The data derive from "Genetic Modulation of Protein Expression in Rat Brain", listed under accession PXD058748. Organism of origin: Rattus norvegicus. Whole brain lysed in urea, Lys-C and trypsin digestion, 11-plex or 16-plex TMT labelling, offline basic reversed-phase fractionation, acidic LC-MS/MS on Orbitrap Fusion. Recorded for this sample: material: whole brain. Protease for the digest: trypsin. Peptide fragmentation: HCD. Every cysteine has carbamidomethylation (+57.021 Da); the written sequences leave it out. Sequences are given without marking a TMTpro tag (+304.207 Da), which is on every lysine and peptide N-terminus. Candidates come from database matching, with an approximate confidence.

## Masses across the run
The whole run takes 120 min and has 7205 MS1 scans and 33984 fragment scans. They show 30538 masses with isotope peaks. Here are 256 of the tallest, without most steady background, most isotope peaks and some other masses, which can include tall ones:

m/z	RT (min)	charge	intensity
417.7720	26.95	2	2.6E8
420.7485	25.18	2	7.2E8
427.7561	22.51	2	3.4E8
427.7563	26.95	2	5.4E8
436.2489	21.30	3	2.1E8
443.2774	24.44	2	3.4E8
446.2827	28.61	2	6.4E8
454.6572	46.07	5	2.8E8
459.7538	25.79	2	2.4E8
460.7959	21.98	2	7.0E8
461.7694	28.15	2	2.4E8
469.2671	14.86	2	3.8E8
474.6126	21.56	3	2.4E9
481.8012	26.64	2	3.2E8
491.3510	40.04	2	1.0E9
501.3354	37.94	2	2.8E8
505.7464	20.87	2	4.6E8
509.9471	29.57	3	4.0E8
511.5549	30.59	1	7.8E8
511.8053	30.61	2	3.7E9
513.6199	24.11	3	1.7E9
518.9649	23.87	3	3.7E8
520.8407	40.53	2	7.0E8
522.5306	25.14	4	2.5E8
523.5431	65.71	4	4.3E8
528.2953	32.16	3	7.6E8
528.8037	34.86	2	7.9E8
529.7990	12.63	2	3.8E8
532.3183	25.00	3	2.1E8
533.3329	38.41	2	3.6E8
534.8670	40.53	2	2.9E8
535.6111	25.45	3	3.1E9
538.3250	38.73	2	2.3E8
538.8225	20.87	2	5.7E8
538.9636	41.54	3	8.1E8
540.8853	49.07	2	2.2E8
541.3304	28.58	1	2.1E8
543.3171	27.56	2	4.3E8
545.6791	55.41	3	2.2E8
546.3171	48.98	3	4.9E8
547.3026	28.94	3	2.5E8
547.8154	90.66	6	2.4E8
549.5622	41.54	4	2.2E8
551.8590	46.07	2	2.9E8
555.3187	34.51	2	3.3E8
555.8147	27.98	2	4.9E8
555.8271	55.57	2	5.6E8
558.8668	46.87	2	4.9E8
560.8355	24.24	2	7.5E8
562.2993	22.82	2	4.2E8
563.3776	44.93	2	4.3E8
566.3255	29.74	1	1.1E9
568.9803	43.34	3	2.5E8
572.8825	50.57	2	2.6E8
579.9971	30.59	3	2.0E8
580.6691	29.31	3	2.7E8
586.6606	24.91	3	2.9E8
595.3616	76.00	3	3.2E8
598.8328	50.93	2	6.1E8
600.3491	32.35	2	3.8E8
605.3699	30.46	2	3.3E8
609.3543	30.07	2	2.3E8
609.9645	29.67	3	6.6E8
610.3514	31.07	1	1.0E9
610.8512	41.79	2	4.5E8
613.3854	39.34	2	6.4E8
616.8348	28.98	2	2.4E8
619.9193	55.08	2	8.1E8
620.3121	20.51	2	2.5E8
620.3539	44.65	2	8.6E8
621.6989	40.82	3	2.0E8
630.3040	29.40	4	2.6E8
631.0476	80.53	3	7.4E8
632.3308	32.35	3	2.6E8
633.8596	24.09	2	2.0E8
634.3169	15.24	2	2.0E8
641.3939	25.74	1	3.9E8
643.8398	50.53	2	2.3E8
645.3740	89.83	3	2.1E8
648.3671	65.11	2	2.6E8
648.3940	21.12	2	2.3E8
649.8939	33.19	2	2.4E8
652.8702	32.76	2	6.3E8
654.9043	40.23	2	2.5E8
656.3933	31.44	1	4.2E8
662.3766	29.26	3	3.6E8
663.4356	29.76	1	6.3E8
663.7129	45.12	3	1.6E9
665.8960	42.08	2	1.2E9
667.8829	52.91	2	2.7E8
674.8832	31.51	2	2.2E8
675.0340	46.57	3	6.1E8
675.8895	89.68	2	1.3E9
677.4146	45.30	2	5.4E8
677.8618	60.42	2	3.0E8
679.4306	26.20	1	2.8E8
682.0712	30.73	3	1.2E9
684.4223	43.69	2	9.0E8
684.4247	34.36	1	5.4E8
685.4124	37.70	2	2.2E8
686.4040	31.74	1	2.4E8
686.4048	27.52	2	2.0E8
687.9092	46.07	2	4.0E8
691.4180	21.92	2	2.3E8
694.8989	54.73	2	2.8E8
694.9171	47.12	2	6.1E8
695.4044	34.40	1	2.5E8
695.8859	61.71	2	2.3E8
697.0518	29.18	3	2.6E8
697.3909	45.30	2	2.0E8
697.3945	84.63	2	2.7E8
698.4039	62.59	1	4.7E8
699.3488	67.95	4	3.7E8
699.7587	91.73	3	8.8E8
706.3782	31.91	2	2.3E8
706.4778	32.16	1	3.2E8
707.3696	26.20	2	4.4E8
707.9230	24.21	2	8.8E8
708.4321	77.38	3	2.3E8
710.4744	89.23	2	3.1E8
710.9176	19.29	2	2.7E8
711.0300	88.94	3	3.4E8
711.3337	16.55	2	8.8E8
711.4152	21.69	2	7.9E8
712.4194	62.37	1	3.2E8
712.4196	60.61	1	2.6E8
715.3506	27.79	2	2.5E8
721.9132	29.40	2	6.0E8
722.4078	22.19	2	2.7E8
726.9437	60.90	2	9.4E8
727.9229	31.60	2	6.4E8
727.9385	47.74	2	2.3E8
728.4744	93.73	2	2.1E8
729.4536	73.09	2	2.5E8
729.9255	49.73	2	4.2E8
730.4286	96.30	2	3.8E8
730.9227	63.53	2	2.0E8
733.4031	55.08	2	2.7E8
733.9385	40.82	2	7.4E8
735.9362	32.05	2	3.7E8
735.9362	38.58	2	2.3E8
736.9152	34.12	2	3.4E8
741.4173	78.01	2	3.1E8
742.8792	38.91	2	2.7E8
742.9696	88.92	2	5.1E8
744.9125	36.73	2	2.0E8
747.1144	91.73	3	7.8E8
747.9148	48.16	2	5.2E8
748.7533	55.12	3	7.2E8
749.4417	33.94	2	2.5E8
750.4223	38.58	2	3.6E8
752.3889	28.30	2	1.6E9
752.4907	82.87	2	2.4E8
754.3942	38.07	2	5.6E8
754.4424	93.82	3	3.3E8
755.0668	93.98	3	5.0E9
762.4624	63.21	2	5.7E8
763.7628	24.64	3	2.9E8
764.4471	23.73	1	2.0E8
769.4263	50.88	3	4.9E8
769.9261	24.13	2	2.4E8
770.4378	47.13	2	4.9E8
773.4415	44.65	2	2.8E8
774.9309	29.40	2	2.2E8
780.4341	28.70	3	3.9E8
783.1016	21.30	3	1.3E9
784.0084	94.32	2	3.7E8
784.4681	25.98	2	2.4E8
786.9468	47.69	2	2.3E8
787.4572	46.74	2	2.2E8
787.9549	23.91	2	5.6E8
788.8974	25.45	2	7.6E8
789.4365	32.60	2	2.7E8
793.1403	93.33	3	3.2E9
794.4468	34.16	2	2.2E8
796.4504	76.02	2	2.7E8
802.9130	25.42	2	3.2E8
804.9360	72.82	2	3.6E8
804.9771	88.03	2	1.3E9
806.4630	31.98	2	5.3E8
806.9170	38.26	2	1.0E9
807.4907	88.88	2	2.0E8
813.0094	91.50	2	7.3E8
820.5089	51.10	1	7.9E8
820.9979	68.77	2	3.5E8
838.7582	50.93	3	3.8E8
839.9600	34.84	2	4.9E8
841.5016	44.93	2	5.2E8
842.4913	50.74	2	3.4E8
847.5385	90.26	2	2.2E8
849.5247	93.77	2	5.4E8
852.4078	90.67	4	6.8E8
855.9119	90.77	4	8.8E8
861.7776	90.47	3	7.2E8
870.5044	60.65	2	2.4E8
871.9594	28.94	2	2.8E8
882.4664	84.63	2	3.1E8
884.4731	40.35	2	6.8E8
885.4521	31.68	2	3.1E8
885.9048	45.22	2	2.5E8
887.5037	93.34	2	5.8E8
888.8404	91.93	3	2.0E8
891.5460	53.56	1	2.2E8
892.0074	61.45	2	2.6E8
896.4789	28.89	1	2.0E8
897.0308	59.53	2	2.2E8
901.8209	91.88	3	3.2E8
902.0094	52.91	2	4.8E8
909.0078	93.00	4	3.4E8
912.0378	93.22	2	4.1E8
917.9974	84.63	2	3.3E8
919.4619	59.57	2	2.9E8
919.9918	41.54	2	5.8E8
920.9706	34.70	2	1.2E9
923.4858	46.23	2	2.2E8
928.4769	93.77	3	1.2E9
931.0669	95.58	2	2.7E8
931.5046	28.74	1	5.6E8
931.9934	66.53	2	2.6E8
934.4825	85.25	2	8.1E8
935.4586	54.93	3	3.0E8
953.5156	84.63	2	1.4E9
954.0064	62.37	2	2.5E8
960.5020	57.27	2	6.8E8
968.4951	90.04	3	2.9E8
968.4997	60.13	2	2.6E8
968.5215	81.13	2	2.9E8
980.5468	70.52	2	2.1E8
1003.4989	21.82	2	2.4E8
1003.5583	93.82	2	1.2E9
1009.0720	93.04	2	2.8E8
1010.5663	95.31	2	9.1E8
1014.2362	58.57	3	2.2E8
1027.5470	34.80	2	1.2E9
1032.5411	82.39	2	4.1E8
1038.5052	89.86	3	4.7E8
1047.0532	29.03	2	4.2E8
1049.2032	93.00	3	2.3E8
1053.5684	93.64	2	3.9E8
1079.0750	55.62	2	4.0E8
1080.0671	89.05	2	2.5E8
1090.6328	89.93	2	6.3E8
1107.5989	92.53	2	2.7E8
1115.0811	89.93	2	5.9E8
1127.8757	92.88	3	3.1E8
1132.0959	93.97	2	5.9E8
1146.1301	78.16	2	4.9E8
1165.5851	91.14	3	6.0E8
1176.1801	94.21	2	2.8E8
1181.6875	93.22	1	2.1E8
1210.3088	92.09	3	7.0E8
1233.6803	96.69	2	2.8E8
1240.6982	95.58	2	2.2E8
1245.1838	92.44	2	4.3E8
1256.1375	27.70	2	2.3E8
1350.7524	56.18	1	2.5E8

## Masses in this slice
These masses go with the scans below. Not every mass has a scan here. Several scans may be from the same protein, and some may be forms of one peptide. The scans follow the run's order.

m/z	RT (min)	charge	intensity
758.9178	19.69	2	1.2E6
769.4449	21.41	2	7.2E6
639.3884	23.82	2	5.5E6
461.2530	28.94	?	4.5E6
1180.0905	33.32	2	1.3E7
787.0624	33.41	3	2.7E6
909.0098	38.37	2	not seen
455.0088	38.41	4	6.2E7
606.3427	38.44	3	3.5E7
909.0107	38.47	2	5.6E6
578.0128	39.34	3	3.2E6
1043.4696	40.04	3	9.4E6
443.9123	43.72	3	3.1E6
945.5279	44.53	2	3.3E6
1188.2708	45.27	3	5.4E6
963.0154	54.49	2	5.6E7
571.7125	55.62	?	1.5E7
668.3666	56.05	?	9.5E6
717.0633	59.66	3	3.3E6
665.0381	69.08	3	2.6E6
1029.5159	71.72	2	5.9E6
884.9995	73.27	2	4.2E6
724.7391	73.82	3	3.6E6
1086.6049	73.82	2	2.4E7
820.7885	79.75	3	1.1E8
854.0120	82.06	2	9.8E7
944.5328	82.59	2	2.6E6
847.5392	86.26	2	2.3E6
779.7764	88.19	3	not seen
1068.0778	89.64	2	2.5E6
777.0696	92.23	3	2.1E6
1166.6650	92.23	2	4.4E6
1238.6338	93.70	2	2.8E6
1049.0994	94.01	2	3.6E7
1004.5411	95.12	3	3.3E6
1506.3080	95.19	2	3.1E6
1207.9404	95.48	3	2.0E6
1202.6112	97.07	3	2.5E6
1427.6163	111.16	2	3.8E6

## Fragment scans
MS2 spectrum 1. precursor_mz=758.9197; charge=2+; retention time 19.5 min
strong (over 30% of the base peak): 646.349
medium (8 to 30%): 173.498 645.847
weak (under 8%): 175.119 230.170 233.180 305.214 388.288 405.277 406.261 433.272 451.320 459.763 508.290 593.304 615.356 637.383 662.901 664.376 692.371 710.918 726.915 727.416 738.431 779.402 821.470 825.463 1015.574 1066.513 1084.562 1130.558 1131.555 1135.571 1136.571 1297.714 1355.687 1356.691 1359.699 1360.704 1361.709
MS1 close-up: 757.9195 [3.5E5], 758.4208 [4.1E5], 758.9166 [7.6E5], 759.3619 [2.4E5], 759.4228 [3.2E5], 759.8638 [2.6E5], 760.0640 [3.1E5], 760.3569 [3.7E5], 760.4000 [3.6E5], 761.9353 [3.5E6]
Putative peptide: QCVSTGEK (confident, 99%)
Source protein: BTB/POZ domain-containing protein 8 (Btbd8, D4A0X3)
Assignments: 433.272 is b1, 451.320 is y1, 825.463 is y5, 692.371 is b3, 593.304 is b2, 664.376 is a3, 305.214 is whole tag, 637.383 is y3, 1066.513 is b7, 405.277 is a1, 1084.562 is y7, 779.402 is b4, 738.431 is y4

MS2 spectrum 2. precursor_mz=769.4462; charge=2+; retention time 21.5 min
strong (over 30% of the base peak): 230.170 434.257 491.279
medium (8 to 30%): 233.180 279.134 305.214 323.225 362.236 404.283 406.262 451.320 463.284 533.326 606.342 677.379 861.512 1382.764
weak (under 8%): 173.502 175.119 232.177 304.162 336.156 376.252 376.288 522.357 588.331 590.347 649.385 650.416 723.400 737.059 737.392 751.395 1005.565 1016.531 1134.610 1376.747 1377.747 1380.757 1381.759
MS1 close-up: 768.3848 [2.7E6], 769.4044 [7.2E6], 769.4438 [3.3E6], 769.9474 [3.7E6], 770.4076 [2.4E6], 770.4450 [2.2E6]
Putative peptide: VEGSPNQAK (confident, 99%)
Source protein: Ribosome-binding protein 1 (Rrbp1, F1M853)
Assignments: 305.214 is whole tag, 861.512 is y5, 404.283 is b1, 451.320 is y1, 533.326 is b2, 677.379 is b4, 376.288 is a1, 522.357 is y2, 1005.565 is y7, 590.347 is b3, 1134.610 is y8, 1016.531 is b7, 649.385 is a4, 650.416 is y3

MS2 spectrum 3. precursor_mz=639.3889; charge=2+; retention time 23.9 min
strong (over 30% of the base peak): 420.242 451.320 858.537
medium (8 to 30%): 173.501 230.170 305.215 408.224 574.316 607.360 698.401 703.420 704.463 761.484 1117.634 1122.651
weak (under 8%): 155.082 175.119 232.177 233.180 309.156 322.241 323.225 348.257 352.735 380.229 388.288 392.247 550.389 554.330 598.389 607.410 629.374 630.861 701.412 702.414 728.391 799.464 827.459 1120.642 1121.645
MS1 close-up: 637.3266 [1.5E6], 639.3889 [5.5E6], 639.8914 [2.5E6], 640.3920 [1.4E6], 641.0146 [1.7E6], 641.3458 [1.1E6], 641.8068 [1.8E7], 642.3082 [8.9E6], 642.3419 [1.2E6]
Putative peptide: DPGPGVK (confident, 99%)
Source protein: Paladin (Pald1, D3ZCT5)
Assignments: 420.242 is b1, 858.537 is y6, 451.320 is y1, 704.463 is y4, 305.215 is whole tag, 761.484 is y5, 574.316 is b3, 408.224 is internal PGPGV, 550.389 is y2, 607.410 is y3, 827.459 is b6, 309.156 is internal PGPG, 155.082 is internal PG, 352.735 is y4^2+, 799.464 is a6, 728.391 is b5, 392.247 is a1

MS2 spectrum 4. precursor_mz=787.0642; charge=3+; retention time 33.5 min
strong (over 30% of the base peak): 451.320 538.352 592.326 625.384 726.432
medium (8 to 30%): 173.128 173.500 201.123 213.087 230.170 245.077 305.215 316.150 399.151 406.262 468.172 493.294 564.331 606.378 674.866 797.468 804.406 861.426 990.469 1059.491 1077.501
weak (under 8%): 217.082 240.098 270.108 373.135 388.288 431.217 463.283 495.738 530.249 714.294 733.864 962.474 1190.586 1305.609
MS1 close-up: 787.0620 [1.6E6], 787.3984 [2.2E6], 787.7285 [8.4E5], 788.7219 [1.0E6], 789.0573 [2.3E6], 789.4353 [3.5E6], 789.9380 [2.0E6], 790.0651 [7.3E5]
Putative peptide: TGEPDGESLDEQATSSK (confident, 99%)
Source protein: CDC42 effector protein (Rho GTPase binding) 4 (Predicted), isoform CRA_a (Cdc42ep4, A0A8I5Y758)
Assignments: 592.326 is b3, 726.432 is y4, 538.352 is y2, 625.384 is y3, 451.320 is y1, 990.469 is b7, 406.262 is b1, 804.406 is b5, 797.468 is y5, 1059.491 is b8-H2O, 1077.501 is b8, 245.077 is internal DE, 861.426 is b6, 305.215 is whole tag, 399.151 is internal GEPD, 316.150 is internal SLD, 564.331 is a3, 201.123 is internal SL, 173.128 is internal SL-CO, 213.087 is internal PD, 270.108 is internal PDG, 217.082 is internal ES, 1305.609 is b10, 463.283 is b2, 1190.586 is b9, 373.135 is internal DEQ, 962.474 is a7

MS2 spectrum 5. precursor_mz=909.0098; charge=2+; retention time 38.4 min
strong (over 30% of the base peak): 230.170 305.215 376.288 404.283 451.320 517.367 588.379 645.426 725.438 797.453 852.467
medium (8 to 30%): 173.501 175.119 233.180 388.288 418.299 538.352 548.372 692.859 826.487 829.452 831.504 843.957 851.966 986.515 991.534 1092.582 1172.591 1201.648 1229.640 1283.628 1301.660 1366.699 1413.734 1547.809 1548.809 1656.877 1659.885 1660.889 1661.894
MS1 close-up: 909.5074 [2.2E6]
Putative peptide: VIQWCTHHK (confident, 99%)
Source protein: S-phase kinase-associated protein 1 (Skp1, Q6PEC4)
Assignments: 588.379 is y2, 451.320 is y1, 404.283 is b1, 305.215 is whole tag, 517.367 is b2, 725.438 is y3, 376.288 is a1, 645.426 is b3, 1172.591 is y6, 831.504 is b4, 1229.640 is b7, 1092.582 is b6, 1201.648 is a7, 986.515 is y5, 1413.734 is y8, 991.534 is b5, 826.487 is y4, 1366.699 is b8, 1283.628 is y7-NH3

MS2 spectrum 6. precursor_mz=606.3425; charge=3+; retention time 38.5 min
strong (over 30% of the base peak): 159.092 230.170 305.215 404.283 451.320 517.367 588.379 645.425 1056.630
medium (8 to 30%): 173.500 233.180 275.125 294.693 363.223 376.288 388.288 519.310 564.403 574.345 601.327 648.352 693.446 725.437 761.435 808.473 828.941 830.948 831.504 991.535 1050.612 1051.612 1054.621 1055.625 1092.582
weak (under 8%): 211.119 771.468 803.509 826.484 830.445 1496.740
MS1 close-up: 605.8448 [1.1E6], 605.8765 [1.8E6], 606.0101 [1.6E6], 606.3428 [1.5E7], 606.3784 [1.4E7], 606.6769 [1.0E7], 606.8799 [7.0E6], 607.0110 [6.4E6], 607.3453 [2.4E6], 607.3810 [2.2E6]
Same neutral mass as scan 5, in a different charge state and at about the same time. Recurring here: that scan's b3, b4, b5, b6, y1, y2, y3 and y4.
Putative peptide: VIQWCTHHK (confident, 99%)
Source protein: S-phase kinase-associated protein 1 (Skp1, Q6PEC4)
Assignments: 451.320 is y1, 588.379 is y2, 404.283 is b1, 645.425 is b3, 517.367 is b2, 305.215 is whole tag, 159.092 is immonium W, 294.693 is y2^2+, 376.288 is a1, 808.473 is y4-H2O, 831.504 is b4, 363.223 is y3^2+, 725.437 is y3, 275.125 is internal HH, 1092.582 is b6, 991.535 is b5, 826.484 is y4, 803.509 is a4

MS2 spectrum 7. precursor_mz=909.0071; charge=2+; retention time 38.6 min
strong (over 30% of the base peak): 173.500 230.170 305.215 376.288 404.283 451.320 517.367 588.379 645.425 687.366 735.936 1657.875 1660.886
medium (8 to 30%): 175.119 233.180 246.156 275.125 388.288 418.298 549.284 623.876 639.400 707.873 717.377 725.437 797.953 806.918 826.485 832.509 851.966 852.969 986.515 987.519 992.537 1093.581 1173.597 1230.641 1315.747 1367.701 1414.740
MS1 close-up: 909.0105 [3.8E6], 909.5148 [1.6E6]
Same precursor as scan 5 and at about the same time. Shared peaks include that scan's b1, b2, b3, y1, y2, y3, y4 and y5.
Putative peptide: VIQWCTHHK (confident, 99%)
Source protein: S-phase kinase-associated protein 1 (Skp1, Q6PEC4)
Assignments: 451.320 is y1, 404.283 is b1, 588.379 is y2, 305.215 is whole tag, 517.367 is b2, 645.425 is b3, 376.288 is a1, 725.437 is y3, 826.485 is y4, 987.519 is y5 13C, 986.515 is y5, 275.125 is internal HH

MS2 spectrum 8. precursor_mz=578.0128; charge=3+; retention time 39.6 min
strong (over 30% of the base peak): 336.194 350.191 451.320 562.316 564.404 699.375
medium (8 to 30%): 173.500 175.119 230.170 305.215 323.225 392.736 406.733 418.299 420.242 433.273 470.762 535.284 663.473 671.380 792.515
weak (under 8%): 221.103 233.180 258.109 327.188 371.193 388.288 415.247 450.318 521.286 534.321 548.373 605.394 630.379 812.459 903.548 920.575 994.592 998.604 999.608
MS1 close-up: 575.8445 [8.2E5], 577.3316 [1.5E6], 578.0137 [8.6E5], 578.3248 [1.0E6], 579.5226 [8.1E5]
Putative peptide: QEHIQEVLK (confident, 99%)
Source protein: Dedicator of cytokinesis protein 4 (Dock4, A0A8I5ZNR8)
Assignments: 350.191 is b3^2+, 451.320 is y1, 562.316 is b2, 564.404 is y2, 699.375 is b3, 470.762 is b5^2+, 305.215 is whole tag, 535.284 is b6^2+, 433.273 is b1, 792.515 is y4, 663.473 is y3, 406.733 is b4^2+, 671.380 is a3, 534.321 is a2, 920.575 is y5, 812.459 is b4, 258.109 is internal QE, 903.548 is y5-NH3, 371.193 is internal IQE

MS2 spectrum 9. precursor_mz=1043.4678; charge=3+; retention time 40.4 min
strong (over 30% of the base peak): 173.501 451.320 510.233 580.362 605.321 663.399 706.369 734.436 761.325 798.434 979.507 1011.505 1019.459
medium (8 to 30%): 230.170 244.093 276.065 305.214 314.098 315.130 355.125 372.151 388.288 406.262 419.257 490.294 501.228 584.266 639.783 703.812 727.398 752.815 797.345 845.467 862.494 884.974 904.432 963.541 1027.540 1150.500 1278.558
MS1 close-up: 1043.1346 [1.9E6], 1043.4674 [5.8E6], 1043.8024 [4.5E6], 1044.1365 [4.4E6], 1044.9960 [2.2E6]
Putative peptide: NADM[Oxidation]SEDMQQDAVDCATQAM[Oxidation]EK (possible, 50%); or NADMSEDM[Oxidation]QQDAVDCATQAM[Oxidation]EK (unlikely, 35%)
Source protein: Dynein light chain 2, cytoplasmic (Dynll2, Q78P75)
Assignments (best match): 451.320 is y1, 734.436 is y4-CH4SO, 605.321 is b3, 580.362 is y2, 1019.459 is b7-CH4SO, 798.434 is y4, 663.399 is y3-CH4SO, 305.214 is whole tag, 727.398 is y3, 419.257 is b1, 1150.500 is b8-CH4SO, 963.541 is y6-CH4SO, 490.294 is b2, 862.494 is y5-CH4SO, 315.130 is internal QDA, 904.432 is b6-CH4SO, 372.151 is internal QQD, 1278.558 is b9-CH4SO, 1027.540 is y6

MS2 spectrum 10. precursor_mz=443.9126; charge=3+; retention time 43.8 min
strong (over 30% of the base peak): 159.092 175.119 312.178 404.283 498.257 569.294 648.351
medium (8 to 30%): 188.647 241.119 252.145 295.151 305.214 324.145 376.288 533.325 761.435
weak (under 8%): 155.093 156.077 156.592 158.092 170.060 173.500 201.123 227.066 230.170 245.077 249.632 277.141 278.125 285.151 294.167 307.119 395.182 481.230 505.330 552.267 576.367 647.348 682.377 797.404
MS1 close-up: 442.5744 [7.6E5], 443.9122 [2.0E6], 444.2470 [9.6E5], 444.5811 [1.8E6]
Putative peptide: VEDLAWHR (confident, 99%)
Source protein: LIM and cysteine-rich domains protein 1 (Lmcd1, Q6AYF2)
Assignments: 648.351 is b3, 175.119 is y1, 498.257 is y3, 404.283 is b1, 569.294 is y4, 312.178 is y2, 159.092 is immonium W, 533.325 is b2, 305.214 is whole tag, 295.151 is y2-NH3, 376.288 is a1, 324.145 is internal WH, 241.119 is y3-NH3^2+, 761.435 is b4, 158.092 is y1-NH3, 481.230 is y3-NH3, 682.377 is y5, 395.182 is internal AWH, 249.632 is y3^2+, 294.167 is y2-H2O, 227.066 is internal ED-H2O, 552.267 is y4-NH3, 156.592 is y2^2+, 797.404 is y6, 285.151 is y4^2+, 505.330 is a2, 245.077 is internal ED

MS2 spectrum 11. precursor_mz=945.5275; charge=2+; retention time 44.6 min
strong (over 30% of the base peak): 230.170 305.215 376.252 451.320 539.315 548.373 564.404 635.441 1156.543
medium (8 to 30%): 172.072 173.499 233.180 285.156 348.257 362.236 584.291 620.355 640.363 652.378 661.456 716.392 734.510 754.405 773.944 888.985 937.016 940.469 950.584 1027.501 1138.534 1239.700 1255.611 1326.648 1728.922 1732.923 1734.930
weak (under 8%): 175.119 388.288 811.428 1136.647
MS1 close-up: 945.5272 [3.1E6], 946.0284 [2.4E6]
Putative peptide: AYTNGESEVAIK (confident, 99%)
Source protein: Sodium/potassium/calcium exchanger 3 (Slc24a3, Q9EPQ0)
Assignments: 451.320 is y1, 376.252 is b1, 564.404 is y2, 305.215 is whole tag, 539.315 is b2, 1156.543 is b8, 635.441 is y3, 348.257 is a1, 1255.611 is b9, 1326.648 is b10, 940.469 is b6, 754.405 is b4, 734.510 is y4, 640.363 is b3, 950.584 is y6, 172.072 is internal NG, 937.016 is precursor-NH3^2+, 1027.501 is b7, 1138.534 is b8-H2O, 811.428 is b5, 1136.647 is y8

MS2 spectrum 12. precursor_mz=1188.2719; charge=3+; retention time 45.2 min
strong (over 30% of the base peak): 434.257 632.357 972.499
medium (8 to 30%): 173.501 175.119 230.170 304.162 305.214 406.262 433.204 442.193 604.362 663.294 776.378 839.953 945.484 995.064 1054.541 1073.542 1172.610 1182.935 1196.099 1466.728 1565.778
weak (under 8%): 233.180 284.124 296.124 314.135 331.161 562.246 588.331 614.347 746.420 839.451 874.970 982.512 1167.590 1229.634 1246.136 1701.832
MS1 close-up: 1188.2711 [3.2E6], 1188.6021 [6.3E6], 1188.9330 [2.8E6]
Putative peptide: EPTPSEQVGPEGSGSAAGESKPVLTEEER (confident, 99%)
Source protein: UBX domain-containing protein 1 (Ubxn1, Q499N6)
Assignments: 434.257 is b1, 972.499 is y8, 632.357 is b3, 175.119 is y1, 1073.542 is b7, 406.262 is a1, 304.162 is y2, 1196.099 is y21^2+, 305.214 is whole tag, 663.294 is y5, 776.378 is y6, 442.193 is internal PSEQ, 1172.610 is b8, 945.484 is b6, 433.204 is y3, 1054.541 is y18^2+, 604.362 is a3, 839.953 is y12^2+ 13C, 746.420 is y10^2+, 1229.634 is b9, 284.124 is internal GPE, 296.124 is internal PSE-H2O, 1167.590 is y20^2+, 839.451 is y12^2+, 314.135 is internal PSE, 874.970 is y13^2+, 562.246 is y4, 614.347 is b3-H2O, 982.512 is y16^2+

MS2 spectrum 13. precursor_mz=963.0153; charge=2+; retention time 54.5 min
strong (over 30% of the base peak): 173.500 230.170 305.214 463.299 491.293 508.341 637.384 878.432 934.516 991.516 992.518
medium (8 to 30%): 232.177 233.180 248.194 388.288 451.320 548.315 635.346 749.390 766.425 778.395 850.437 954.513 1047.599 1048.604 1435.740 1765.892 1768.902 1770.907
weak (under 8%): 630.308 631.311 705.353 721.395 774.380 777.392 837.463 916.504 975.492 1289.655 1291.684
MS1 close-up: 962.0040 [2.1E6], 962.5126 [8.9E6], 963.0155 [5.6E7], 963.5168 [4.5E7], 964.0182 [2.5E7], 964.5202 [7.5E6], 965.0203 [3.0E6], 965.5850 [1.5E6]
Putative peptide: WGSNELPAEEGK (confident, 99%)
Source protein: Sarcoplasmic/endoplasmic reticulum calcium ATPase 2 (Atp2a2, P11507)
Assignments: 934.516 is y6, 878.432 is b5, 992.518 is b6 13C, 508.341 is y2, 991.516 is b6, 305.214 is whole tag, 463.299 is a1, 491.293 is b1, 637.384 is y3, 451.320 is y1, 749.390 is b4, 850.437 is a5, 548.315 is b2, 766.425 is y4, 635.346 is b3, 1047.599 is y7, 916.504 is y6-H2O, 837.463 is y5, 721.395 is a4

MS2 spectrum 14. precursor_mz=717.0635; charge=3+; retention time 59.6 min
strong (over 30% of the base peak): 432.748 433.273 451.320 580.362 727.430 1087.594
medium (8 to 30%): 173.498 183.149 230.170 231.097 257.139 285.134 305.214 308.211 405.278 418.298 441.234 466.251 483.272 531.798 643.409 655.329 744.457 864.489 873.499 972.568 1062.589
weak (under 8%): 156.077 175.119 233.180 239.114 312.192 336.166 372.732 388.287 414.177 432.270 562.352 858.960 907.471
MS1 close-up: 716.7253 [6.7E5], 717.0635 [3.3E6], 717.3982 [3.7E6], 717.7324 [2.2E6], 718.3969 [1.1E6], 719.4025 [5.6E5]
Putative peptide: QPITEVDPTHFEK (confident, 99%)
Source protein: Tyrosine-protein kinase (Jak1, A6JRN2)
Assignments: 433.273 is b1, 727.430 is y3, 432.748 is y4^2+, 580.362 is y2, 451.320 is y1, 1087.594 is b7, 643.409 is b3, 405.278 is a1, 305.214 is whole tag, 531.798 is y6^2+, 1062.589 is y6, 873.499 is b5, 864.489 is y4, 655.329 is internal PITEVD, 744.457 is b4, 285.134 is internal HF, 231.097 is internal TE, 483.272 is y5^2+, 972.568 is b6, 257.139 is internal HF-CO, 441.234 is internal PITE, 858.960 is y12^2+, 239.114 is internal TH, 336.166 is internal PTH, 414.177 is internal HFE, 312.192 is internal PIT, 562.352 is y2-H2O

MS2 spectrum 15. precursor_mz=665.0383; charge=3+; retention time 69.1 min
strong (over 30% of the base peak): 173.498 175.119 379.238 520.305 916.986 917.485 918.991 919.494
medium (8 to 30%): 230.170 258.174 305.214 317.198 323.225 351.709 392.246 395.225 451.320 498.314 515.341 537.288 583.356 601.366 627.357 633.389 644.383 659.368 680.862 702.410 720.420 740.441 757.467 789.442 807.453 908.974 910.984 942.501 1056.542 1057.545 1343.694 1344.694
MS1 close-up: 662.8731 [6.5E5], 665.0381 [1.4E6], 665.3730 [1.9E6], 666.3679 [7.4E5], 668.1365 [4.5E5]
Putative peptide: SQISSINSDIEALRR (confident, 99%)
Source protein: Myosin phosphatase Rho interacting protein (Mprip, A0A0G2JUR5)
Assignments: 175.119 is y1, 520.305 is b2, 379.238 is y6^2+, 807.453 is b5, 258.174 is y4^2+, 789.442 is b5-H2O, 633.389 is b3, 757.467 is y6, 1057.545 is y9-NH3 13C, 305.214 is whole tag, 1056.542 is y9-NH3, 392.246 is b1, 720.420 is b4, 515.341 is y4, 627.357 is y5-NH3, 740.441 is y6-NH3, 498.314 is y4-NH3, 537.288 is y9^2+, 659.368 is precursor-NH3^3+, 644.383 is y5, 1344.694 is y12-NH3 13C, 702.410 is b4-H2O, 1343.694 is y12-NH3, 942.501 is y8-NH3, 680.862 is y12^2+

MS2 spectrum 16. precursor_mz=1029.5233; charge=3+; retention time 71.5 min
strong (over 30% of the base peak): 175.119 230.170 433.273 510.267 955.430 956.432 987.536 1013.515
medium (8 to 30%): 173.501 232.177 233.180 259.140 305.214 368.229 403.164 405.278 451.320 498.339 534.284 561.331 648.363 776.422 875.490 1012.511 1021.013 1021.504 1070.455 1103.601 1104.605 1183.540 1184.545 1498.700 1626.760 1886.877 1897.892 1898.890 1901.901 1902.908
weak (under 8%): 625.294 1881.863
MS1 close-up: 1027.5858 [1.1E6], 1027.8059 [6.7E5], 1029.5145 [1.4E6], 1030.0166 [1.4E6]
Putative peptide: IDSLLESDRQQSQVLDAMQDSFTR (probable, 90%)
Source protein: Clusterin (Clu, P05371)
Assignments: 510.267 is y4, 956.432 is y8 13C, 955.430 is y8, 175.119 is y1, 305.214 is whole tag, 1184.545 is y10 13C, 1070.455 is y9, 1183.540 is y10, 259.140 is y2-NH3, 625.294 is y5

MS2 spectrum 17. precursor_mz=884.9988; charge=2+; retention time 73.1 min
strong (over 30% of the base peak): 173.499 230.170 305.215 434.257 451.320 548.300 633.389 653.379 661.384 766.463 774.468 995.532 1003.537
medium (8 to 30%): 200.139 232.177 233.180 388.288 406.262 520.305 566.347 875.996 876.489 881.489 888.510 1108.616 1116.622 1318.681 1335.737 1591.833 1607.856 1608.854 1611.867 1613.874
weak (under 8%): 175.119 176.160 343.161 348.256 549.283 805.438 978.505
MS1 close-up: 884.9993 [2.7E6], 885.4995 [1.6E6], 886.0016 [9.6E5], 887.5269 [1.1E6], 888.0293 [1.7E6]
Putative peptide: ENIINDLSDK (confident, 99%)
Source protein: RB1-inducible coiled-coil protein 1 (Rb1cc1, D3ZHK4)
Assignments: 451.320 is y1, 548.300 is b2, 661.384 is b3, 1003.537 is b6, 434.257 is b1, 633.389 is a3, 766.463 is y4, 305.215 is whole tag, 774.468 is b4, 995.532 is y6, 653.379 is y3, 888.510 is b5, 566.347 is y2, 1318.681 is b9, 1108.616 is y7, 881.489 is y5, 876.489 is precursor-NH3^2+, 1116.622 is b7, 406.262 is a1, 875.996 is precursor-H2O^2+, 520.305 is a2, 1335.737 is y9, 978.505 is y6-NH3, 343.161 is internal IND

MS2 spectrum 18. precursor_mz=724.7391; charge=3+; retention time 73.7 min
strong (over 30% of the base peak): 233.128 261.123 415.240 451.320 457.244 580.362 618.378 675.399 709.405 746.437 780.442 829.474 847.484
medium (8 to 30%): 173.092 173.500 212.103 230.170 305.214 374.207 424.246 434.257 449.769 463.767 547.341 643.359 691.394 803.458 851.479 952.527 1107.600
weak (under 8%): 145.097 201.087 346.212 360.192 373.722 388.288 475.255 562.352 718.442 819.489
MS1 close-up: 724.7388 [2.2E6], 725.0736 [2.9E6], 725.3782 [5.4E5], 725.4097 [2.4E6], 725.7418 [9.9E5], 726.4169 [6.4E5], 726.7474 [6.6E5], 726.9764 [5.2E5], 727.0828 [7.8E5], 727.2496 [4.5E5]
Putative peptide: EIAGATPYITAAEEK (confident, 99%)
Source protein: MICOS complex subunit Mic60 (Immt, Q3KR86)
Assignments: 847.484 is b6, 746.437 is b5, 451.320 is y1, 233.128 is internal PY-CO, 261.123 is internal PY, 580.362 is y2, 829.474 is b6-H2O, 780.442 is y4, 709.405 is y3, 675.399 is b4, 618.378 is b3, 434.257 is b1, 547.341 is b2, 1107.600 is b8, 952.527 is y6, 851.479 is y5, 173.092 is internal AT, 305.214 is whole tag, 374.207 is internal PYI, 691.394 is y3-H2O, 718.442 is a5, 819.489 is a6, 562.352 is y2-H2O, 475.255 is internal TPYI, 145.097 is internal AT-CO, 201.087 is internal AE

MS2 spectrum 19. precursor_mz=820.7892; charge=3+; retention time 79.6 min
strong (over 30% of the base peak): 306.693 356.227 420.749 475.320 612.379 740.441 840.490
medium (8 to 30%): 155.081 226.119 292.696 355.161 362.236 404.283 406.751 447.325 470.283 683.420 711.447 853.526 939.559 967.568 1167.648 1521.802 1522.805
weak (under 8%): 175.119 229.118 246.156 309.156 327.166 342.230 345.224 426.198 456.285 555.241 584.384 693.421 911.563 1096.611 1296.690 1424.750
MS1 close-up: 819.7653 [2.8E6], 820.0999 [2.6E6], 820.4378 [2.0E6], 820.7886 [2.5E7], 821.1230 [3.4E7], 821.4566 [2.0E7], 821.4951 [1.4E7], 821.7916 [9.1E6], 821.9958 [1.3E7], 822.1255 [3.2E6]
Putative peptide: GIHVEVPGAEAENLGPLQVAR (confident, 99%)
Source protein: Electron transfer flavoprotein subunit beta (Etfb, Q68FU3)
Assignments: 306.693 is b3^2+, 420.749 is b5^2+, 475.320 is b2, 356.227 is b4^2+, 740.441 is y7, 840.490 is b5, 612.379 is b3, 1522.805 is y15 13C, 1521.802 is y15, 470.283 is b6^2+, 939.559 is b6, 355.161 is internal PGAE, 967.568 is y9, 226.119 is internal PGA, 683.420 is y6, 711.447 is b4, 853.526 is y8, 1167.648 is y11, 155.081 is internal PG, 447.325 is a2, 362.236 is b1, 1096.611 is y10, 555.241 is internal PGAEAE, 584.384 is a3, 175.119 is y1, 426.198 is internal PGAEA, 1424.750 is y14, 246.156 is y2, 911.563 is a6, 1296.690 is y12, 345.224 is y3, 229.118 is internal VE

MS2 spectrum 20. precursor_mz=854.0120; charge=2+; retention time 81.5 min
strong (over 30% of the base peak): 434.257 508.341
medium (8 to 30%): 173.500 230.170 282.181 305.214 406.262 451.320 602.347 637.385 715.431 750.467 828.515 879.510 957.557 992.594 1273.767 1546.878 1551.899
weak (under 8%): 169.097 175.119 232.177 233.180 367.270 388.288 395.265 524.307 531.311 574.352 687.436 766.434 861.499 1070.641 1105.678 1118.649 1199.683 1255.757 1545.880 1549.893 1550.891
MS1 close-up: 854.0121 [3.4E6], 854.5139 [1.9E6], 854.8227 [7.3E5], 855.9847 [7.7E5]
Putative peptide: EPALLELEGK (confident, 99%)
Source protein: Adenylyl cyclase-associated protein 1 (Cap1, Q08163)
Assignments: 434.257 is b1, 508.341 is y2, 602.347 is b3, 1273.767 is y9, 406.262 is a1, 715.431 is b4, 637.385 is y3, 451.320 is y1, 305.214 is whole tag, 750.467 is y4, 957.557 is b6, 879.510 is y5, 828.515 is b5, 992.594 is y6, 282.181 is internal PAL, 524.307 is internal PALLE, 1199.683 is b8, 169.097 is internal PA, 574.352 is a3, 687.436 is a4, 395.265 is internal PALL, 1105.678 is y7, 1070.641 is b7, 531.311 is b2, 861.499 is y5-H2O, 1255.757 is y9-H2O

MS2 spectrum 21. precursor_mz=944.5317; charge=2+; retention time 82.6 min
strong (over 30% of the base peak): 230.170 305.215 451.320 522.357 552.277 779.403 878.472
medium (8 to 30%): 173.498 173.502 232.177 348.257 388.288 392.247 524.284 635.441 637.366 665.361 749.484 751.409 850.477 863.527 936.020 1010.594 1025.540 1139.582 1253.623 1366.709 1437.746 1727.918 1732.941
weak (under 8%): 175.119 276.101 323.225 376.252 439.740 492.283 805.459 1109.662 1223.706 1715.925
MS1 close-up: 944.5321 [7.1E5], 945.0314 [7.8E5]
Putative peptide: SCLNVFNNLAK (confident, 99%)
Source protein: Vacuolar protein sorting 13 homolog C (Vps13c, A0A8I5ZMR7)
Assignments: 451.320 is y1, 779.403 is b4, 522.357 is y2, 878.472 is b5, 305.215 is whole tag, 552.277 is b2, 392.247 is b1, 665.361 is b3, 635.441 is y3, 1010.594 is y6, 749.484 is y4, 863.527 is y5, 1025.540 is b6, 1253.623 is b8, 637.366 is a3, 850.477 is a5, 1366.709 is b9, 1139.582 is b7, 936.020 is precursor-NH3^2+, 1437.746 is b10, 751.409 is a4, 524.284 is a2, 1109.662 is y7, 1223.706 is y8

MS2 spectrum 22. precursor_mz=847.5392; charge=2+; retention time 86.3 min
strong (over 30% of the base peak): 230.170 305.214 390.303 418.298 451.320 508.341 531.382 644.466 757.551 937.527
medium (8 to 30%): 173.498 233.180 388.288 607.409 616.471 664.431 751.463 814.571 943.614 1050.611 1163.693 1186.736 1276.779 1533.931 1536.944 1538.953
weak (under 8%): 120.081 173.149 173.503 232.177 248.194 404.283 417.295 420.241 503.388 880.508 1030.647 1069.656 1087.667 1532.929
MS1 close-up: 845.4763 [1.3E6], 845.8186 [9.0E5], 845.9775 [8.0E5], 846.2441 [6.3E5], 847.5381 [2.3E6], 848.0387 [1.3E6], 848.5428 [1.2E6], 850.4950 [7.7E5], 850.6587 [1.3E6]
Putative peptide: ILIIGESGVGK (confident, 99%)
Source protein: Ras-related protein Rab-18 (Rab18, Q5EB77)
Assignments: 418.298 is b1, 531.382 is b2, 644.466 is b3, 508.341 is y2, 305.214 is whole tag, 937.527 is y7, 390.303 is a1, 451.320 is y1, 757.551 is b4, 1050.611 is y8, 751.463 is y5, 616.471 is a3, 664.431 is y4, 1276.779 is y10, 943.614 is b6, 814.571 is b5, 1163.693 is y9, 1186.736 is b9, 607.409 is y3, 880.508 is y6, 1087.667 is b8, 1030.647 is b7, 503.388 is a2, 1069.656 is b8-H2O

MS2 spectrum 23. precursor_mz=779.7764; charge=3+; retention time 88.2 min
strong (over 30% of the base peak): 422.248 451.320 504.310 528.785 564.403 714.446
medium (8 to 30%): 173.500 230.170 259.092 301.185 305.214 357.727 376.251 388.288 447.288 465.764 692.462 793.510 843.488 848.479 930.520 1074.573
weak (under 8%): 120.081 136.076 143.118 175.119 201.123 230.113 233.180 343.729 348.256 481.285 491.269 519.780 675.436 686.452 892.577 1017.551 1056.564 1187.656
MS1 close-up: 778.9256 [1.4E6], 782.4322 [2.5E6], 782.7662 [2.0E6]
Putative peptide: AAGPLESSGIEEVTQLK (confident, 99%)
Source protein: Ribosome-binding protein 1 (Rrbp1, F1M853)
Assignments: 451.320 is y1, 504.310 is b3, 564.403 is y2, 714.446 is b5, 843.488 is b6, 1074.573 is b9, 793.510 is y4, 447.288 is b2, 259.092 is internal EE, 376.251 is b1, 692.462 is y3, 305.214 is whole tag, 930.520 is b7, 348.256 is a1, 1187.656 is b10, 675.436 is y3-NH3, 230.113 is internal TQ, 201.123 is internal VT, 686.452 is a5, 1017.551 is b8, 892.577 is y5, 1056.564 is b9-H2O

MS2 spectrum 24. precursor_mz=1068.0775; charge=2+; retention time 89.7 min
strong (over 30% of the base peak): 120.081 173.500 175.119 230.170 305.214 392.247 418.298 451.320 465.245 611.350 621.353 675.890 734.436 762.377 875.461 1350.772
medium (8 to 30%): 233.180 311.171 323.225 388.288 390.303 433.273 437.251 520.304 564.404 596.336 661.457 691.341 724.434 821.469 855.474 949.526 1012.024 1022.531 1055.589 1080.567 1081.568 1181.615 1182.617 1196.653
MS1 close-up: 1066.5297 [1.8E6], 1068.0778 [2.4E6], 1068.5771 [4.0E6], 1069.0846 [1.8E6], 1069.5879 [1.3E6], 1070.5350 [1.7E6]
Putative peptide: SQTLSQMTVMLCK (confident, 99%)
Source protein: Family with sequence similarity 114, member A2 (Fam114a2, A0ABK0LAK6)
Assignments: 451.320 is y1, 305.214 is whole tag, 611.350 is y2, 621.353 is b3, 734.436 is b4, 392.247 is b1, 520.304 is b2, 724.434 is y3, 855.474 is y4, 949.526 is b6, 821.469 is b5, 1055.589 is y6, 1081.568 is b7 13C, 1182.617 is b8 13C, 1080.567 is b7, 1181.615 is b8

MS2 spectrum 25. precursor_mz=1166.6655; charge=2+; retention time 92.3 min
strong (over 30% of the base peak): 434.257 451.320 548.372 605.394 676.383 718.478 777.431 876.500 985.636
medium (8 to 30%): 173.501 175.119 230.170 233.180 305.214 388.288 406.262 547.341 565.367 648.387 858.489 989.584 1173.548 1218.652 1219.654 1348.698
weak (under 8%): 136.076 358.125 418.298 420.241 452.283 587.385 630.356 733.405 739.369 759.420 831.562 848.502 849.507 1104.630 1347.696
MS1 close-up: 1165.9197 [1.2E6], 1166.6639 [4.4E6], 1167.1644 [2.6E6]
Putative peptide: ELETVLNDEPGLLGPK (confident, 99%)
Source protein: a variant or close relative of Nck-associated protein 1 (Nckap1, P55161)
Assignments: 605.394 is y3, 548.372 is y2, 434.257 is b1, 676.383 is b3, 451.320 is y1, 777.431 is b4, 985.636 is y7, 876.500 is b5, 718.478 is y4, 547.341 is b2, 305.214 is whole tag, 1219.654 is b8 13C, 989.584 is b6, 858.489 is b5-H2O, 1218.652 is b8, 406.262 is a1, 648.387 is a3, 848.502 is a5, 1347.696 is b9, 759.420 is b4-H2O, 587.385 is y3-H2O, 831.562 is y5

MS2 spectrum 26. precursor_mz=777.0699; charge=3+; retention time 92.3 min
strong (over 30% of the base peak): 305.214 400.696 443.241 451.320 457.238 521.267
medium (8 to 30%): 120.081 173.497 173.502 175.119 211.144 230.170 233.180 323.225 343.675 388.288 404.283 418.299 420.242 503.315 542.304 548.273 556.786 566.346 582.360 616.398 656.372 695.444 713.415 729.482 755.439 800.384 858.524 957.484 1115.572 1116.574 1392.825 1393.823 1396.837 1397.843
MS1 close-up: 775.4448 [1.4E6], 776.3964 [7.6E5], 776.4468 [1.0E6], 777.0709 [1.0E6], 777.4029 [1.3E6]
Putative peptide: DHENIQAFLDEFDK (confident, 99%)
Source protein: Poly [ADP-ribose] polymerase (Parp14, F1LZ05)
Assignments: 400.696 is b4^2+, 451.320 is y1, 521.267 is b6^2+, 305.214 is whole tag, 457.238 is b5^2+, 120.081 is immonium F, 556.786 is b7^2+, 343.675 is b3^2+, 800.384 is b4, 957.484 is y5, 566.346 is y2, 420.242 is b1, 713.415 is y3, 548.273 is b7-NH3^2+

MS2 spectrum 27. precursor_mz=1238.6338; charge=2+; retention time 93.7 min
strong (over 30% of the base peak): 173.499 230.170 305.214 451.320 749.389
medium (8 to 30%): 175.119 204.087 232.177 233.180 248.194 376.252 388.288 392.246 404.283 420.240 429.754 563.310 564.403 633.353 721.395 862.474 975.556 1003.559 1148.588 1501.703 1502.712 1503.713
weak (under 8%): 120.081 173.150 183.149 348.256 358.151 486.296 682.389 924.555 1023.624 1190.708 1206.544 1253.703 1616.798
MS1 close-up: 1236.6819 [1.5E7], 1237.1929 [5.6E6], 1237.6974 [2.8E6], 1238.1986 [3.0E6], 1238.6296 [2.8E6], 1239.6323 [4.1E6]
Putative peptide: SNGWILPTVYQGMYNATTR (probable, 90%)
Source protein: Aflatoxin B1 aldehyde reductase member 2 (Akr7a2, Q8CG45)
Assignments: 305.214 is whole tag, 749.389 is b4, 175.119 is y1, 721.395 is a4, 563.310 is b3, 862.474 is b5, 392.246 is b1, 975.556 is b6, 1501.703 is y13, 358.151 is internal NGW

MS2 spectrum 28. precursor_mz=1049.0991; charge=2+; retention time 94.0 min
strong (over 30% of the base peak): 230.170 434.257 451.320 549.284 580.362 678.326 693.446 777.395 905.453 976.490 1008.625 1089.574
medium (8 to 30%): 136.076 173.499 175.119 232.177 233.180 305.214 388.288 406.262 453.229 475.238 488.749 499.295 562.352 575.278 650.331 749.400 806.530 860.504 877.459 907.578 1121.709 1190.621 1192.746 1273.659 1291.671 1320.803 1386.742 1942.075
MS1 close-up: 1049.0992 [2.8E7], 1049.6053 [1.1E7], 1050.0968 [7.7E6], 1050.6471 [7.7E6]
Putative peptide: EDEVQAITTLIEK (confident, 99%)
Source protein: Coiled-coil domain-containing protein 43 (Ccdc43, Q5BK07)
Assignments: 451.320 is y1, 976.490 is b6, 678.326 is b3, 905.453 is b5, 549.284 is b2, 580.362 is y2, 777.395 is b4, 1089.574 is b7, 693.446 is y3, 1008.625 is y6, 434.257 is b1, 305.214 is whole tag, 806.530 is y4, 907.578 is y5, 749.400 is a4, 650.331 is a3, 1121.709 is y7, 1192.746 is y8, 1273.659 is b9-H2O, 1190.621 is b8, 877.459 is a5, 1386.742 is b10-H2O, 406.262 is a1, 562.352 is y2-H2O, 1320.803 is y9, 1291.671 is b9

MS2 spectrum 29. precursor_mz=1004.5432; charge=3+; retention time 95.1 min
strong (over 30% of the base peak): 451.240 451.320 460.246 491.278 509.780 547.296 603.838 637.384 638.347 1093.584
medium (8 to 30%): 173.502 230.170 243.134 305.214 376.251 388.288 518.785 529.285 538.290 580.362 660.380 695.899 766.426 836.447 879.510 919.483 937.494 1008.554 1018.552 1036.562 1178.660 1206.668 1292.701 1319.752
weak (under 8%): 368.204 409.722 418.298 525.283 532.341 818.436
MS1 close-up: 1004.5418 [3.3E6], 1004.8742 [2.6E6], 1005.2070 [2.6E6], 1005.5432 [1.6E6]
Putative peptide: ADFPTTVGLLAAEEGGGLELEGEK (confident, 99%)
Source protein: Actin-like protein 6B (Actl6b, P86173)
Assignments: 638.347 is b3, 637.384 is y3, 451.320 is y1, 1093.584 is b8, 491.278 is b2, 879.510 is y5, 766.426 is y4, 305.214 is whole tag, 1008.554 is y6, 937.494 is b6, 919.483 is b6-H2O, 1206.668 is b9, 836.447 is b5, 580.362 is y2, 1036.562 is b7, 376.251 is b1, 1292.701 is y10, 1018.552 is b7-H2O, 1178.660 is y8, 1319.752 is b10, 243.134 is internal LE, 818.436 is b5-H2O

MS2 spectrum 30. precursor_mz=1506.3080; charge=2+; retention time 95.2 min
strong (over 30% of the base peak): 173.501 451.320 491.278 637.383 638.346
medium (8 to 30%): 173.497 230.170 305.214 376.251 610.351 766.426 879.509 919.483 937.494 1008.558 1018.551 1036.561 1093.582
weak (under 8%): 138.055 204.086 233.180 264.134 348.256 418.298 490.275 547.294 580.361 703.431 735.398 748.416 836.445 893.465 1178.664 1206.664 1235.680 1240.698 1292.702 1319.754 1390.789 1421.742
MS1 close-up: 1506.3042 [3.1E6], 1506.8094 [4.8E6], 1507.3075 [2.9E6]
The same neutral mass as scan 29, at another charge and at about the same time. The peaks in common include that scan's y1, y2, y3, y4, y5, y6, y8 and y10.
Putative peptide: ADFPTTVGLLAAEEGGGLELEGEK (confident, 99%)
Source protein: Actin-like protein 6B (Actl6b, P86173)
Assignments: 491.278 is b2, 638.346 is b3, 637.383 is y3, 451.320 is y1, 376.251 is b1, 610.351 is a3, 305.214 is whole tag, 937.494 is b6, 766.426 is y4, 879.509 is y5, 1018.551 is b7-H2O, 1093.582 is b8, 1036.561 is b7, 919.483 is b6-H2O, 1008.558 is y6, 1292.702 is y10, 1206.664 is b9, 348.256 is a1, 1319.754 is b10, 1235.680 is y9, 836.445 is b5, 580.361 is y2, 1178.664 is y8, 735.398 is b4, 1421.742 is y11, 748.416 is y4-H2O, 1390.789 is b11

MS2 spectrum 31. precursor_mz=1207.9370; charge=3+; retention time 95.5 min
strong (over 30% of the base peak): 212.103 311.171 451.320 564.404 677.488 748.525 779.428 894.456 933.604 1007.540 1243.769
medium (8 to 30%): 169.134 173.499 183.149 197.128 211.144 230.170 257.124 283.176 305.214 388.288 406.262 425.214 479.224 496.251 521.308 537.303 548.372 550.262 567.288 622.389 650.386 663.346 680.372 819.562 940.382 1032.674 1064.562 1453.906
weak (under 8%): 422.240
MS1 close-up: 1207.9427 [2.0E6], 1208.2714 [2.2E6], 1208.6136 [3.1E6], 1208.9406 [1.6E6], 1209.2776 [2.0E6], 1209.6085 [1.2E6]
Putative peptide: TMLEDLGM[Oxidation]DDEGDDDPVPLPNVNAAILK (confident, 99%)
Source protein: S-phase kinase-associated protein 1 (Skp1, Q6PEC4)
Assignments: 564.404 is y2, 451.320 is y1, 894.456 is b5, 212.103 is internal PN, 677.488 is y3, 311.171 is internal PNV, 748.525 is y4, 1243.769 is y9, 933.604 is y6, 1007.540 is b6, 779.428 is b4, 622.389 is y9^2+, 183.149 is internal PL-CO, 169.134 is internal PV-CO, 819.562 is y5, 425.214 is internal PNVN, 496.251 is internal PNVNA, 650.386 is b3, 406.262 is b1, 537.303 is b2, 1064.562 is b7, 1453.906 is y11, 567.288 is internal PNVNAA, 305.214 is whole tag, 521.308 is internal PLPNV, 1032.674 is y7, 211.144 is internal PL, 197.128 is internal PV, 257.124 is internal NAA, 422.240 is internal PLPN

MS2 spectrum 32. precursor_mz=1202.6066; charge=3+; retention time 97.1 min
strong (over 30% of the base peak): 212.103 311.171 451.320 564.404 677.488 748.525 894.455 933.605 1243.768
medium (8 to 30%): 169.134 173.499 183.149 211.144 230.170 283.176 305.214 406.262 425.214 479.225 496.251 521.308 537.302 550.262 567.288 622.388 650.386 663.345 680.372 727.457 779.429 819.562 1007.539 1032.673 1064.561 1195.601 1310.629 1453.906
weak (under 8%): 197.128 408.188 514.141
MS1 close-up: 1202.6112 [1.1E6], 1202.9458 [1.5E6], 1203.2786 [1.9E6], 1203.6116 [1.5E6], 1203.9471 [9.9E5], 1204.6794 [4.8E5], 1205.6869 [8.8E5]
Against scan 31, the neutral mass is about 15.99 Da lighter. Recurring here: scan 31's y3, y4, y5, y6, y7, y9, y9^2+ and y11.
Putative peptide: TMLEDLGMDDEGDDDPVPLPNVNAAILK (confident, 99%)
Source protein: S-phase kinase-associated protein 1 (Skp1, Q6PEC4)
Assignments: 564.404 is y2, 451.320 is y1, 894.455 is b5, 212.103 is internal PN, 677.488 is y3, 748.525 is y4, 311.171 is internal PNV, 1243.768 is y9, 933.605 is y6, 1007.539 is b6, 622.388 is y9^2+, 819.562 is y5, 779.429 is b4, 183.149 is internal PL-CO, 496.251 is internal PNVNA, 1064.561 is b7, 537.302 is b2, 169.134 is internal PV-CO, 1453.906 is y11, 567.288 is internal PNVNAA, 650.386 is b3, 425.214 is internal PNVN, 406.262 is b1, 1195.601 is b8, 211.144 is internal PL, 1310.629 is b9, 305.214 is whole tag, 521.308 is internal PLPNV, 1032.673 is y7, 727.457 is y11^2+, 197.128 is internal PV

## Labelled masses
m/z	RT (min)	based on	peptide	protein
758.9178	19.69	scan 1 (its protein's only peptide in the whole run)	QCVSTGEK	Btbd8 (rests on one peptide)
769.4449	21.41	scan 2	VEGSPNQAK	Rrbp1
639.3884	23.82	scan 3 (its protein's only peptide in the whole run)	DPGPGVK	Pald1 (rests on one peptide)
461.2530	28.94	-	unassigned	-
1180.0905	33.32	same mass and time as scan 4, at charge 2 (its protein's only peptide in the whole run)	TGEPDGESLDEQATSSK	Cdc42ep4 (rests on one peptide)
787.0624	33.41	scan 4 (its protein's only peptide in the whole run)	TGEPDGESLDEQATSSK	Cdc42ep4 (rests on one peptide)
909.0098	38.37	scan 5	VIQWCTHHK	Skp1
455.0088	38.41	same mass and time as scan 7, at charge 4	VIQWCTHHK	Skp1
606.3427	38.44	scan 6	VIQWCTHHK	Skp1
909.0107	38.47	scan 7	VIQWCTHHK	Skp1
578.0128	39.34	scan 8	QEHIQEVLK	Dock4
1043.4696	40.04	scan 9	NADM[Oxidation]SEDMQQDAVDCATQAM[Oxidation]EK (site uncertain)	Dynll2
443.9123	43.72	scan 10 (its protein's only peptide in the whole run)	VEDLAWHR	Lmcd1 (rests on one peptide)
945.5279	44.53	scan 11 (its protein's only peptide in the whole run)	AYTNGESEVAIK	Slc24a3 (rests on one peptide)
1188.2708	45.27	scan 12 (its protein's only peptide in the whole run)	EPTPSEQVGPEGSGSAAGESKPVLTEEER	Ubxn1 (rests on one peptide)
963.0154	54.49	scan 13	WGSNELPAEEGK	Atp2a2
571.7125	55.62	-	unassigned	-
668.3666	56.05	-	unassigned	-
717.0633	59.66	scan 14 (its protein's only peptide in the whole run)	QPITEVDPTHFEK	Jak1 (rests on one peptide)
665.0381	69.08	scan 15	SQISSINSDIEALRR	Mprip
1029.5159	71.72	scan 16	IDSLLESDRQQSQVLDAMQDSFTR	Clu
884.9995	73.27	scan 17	ENIINDLSDK	Rb1cc1
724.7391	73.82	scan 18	EIAGATPYITAAEEK	Immt
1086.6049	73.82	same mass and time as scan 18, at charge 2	EIAGATPYITAAEEK	Immt
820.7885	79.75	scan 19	GIHVEVPGAEAENLGPLQVAR	Etfb
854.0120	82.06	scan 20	EPALLELEGK	Cap1
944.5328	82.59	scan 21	SCLNVFNNLAK	Vps13c
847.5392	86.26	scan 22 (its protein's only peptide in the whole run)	ILIIGESGVGK	Rab18 (rests on one peptide)
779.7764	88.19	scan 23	AAGPLESSGIEEVTQLK	Rrbp1
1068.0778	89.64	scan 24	SQTLSQMTVMLCK	Fam114a2
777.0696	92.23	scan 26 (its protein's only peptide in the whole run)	DHENIQAFLDEFDK	Parp14 (rests on one peptide)
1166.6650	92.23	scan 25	ELETVLNDEPGLLGPK	a variant or close relative of Nckap1
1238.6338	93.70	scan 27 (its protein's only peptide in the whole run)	SNGWILPTVYQGMYNATTR	Akr7a2 (rests on one peptide)
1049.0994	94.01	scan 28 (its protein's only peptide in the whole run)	EDEVQAITTLIEK	Ccdc43 (rests on one peptide)
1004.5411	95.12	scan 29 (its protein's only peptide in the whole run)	ADFPTTVGLLAAEEGGGLELEGEK	Actl6b (rests on one peptide)
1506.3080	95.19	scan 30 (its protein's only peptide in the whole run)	ADFPTTVGLLAAEEGGGLELEGEK	Actl6b (rests on one peptide)
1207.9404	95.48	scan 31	TMLEDLGM[Oxidation]DDEGDDDPVPLPNVNAAILK	Skp1
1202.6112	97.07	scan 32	TMLEDLGMDDEGDDDPVPLPNVNAAILK	Skp1
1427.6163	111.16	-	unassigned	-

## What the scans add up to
- Scans 2 and 23: 2 peptides of Ribosome-binding protein 1 (Rrbp1, F1M853). These scans cover residues 632-640 and 1377-1393 of its 1453 residues.
- Scans 5, 6, 7, 31 and 32: 2 peptides of S-phase kinase-associated protein 1 (Skp1, Q6PEC4). These scans cover residues 29-56 and 58-66 of its 163 residues.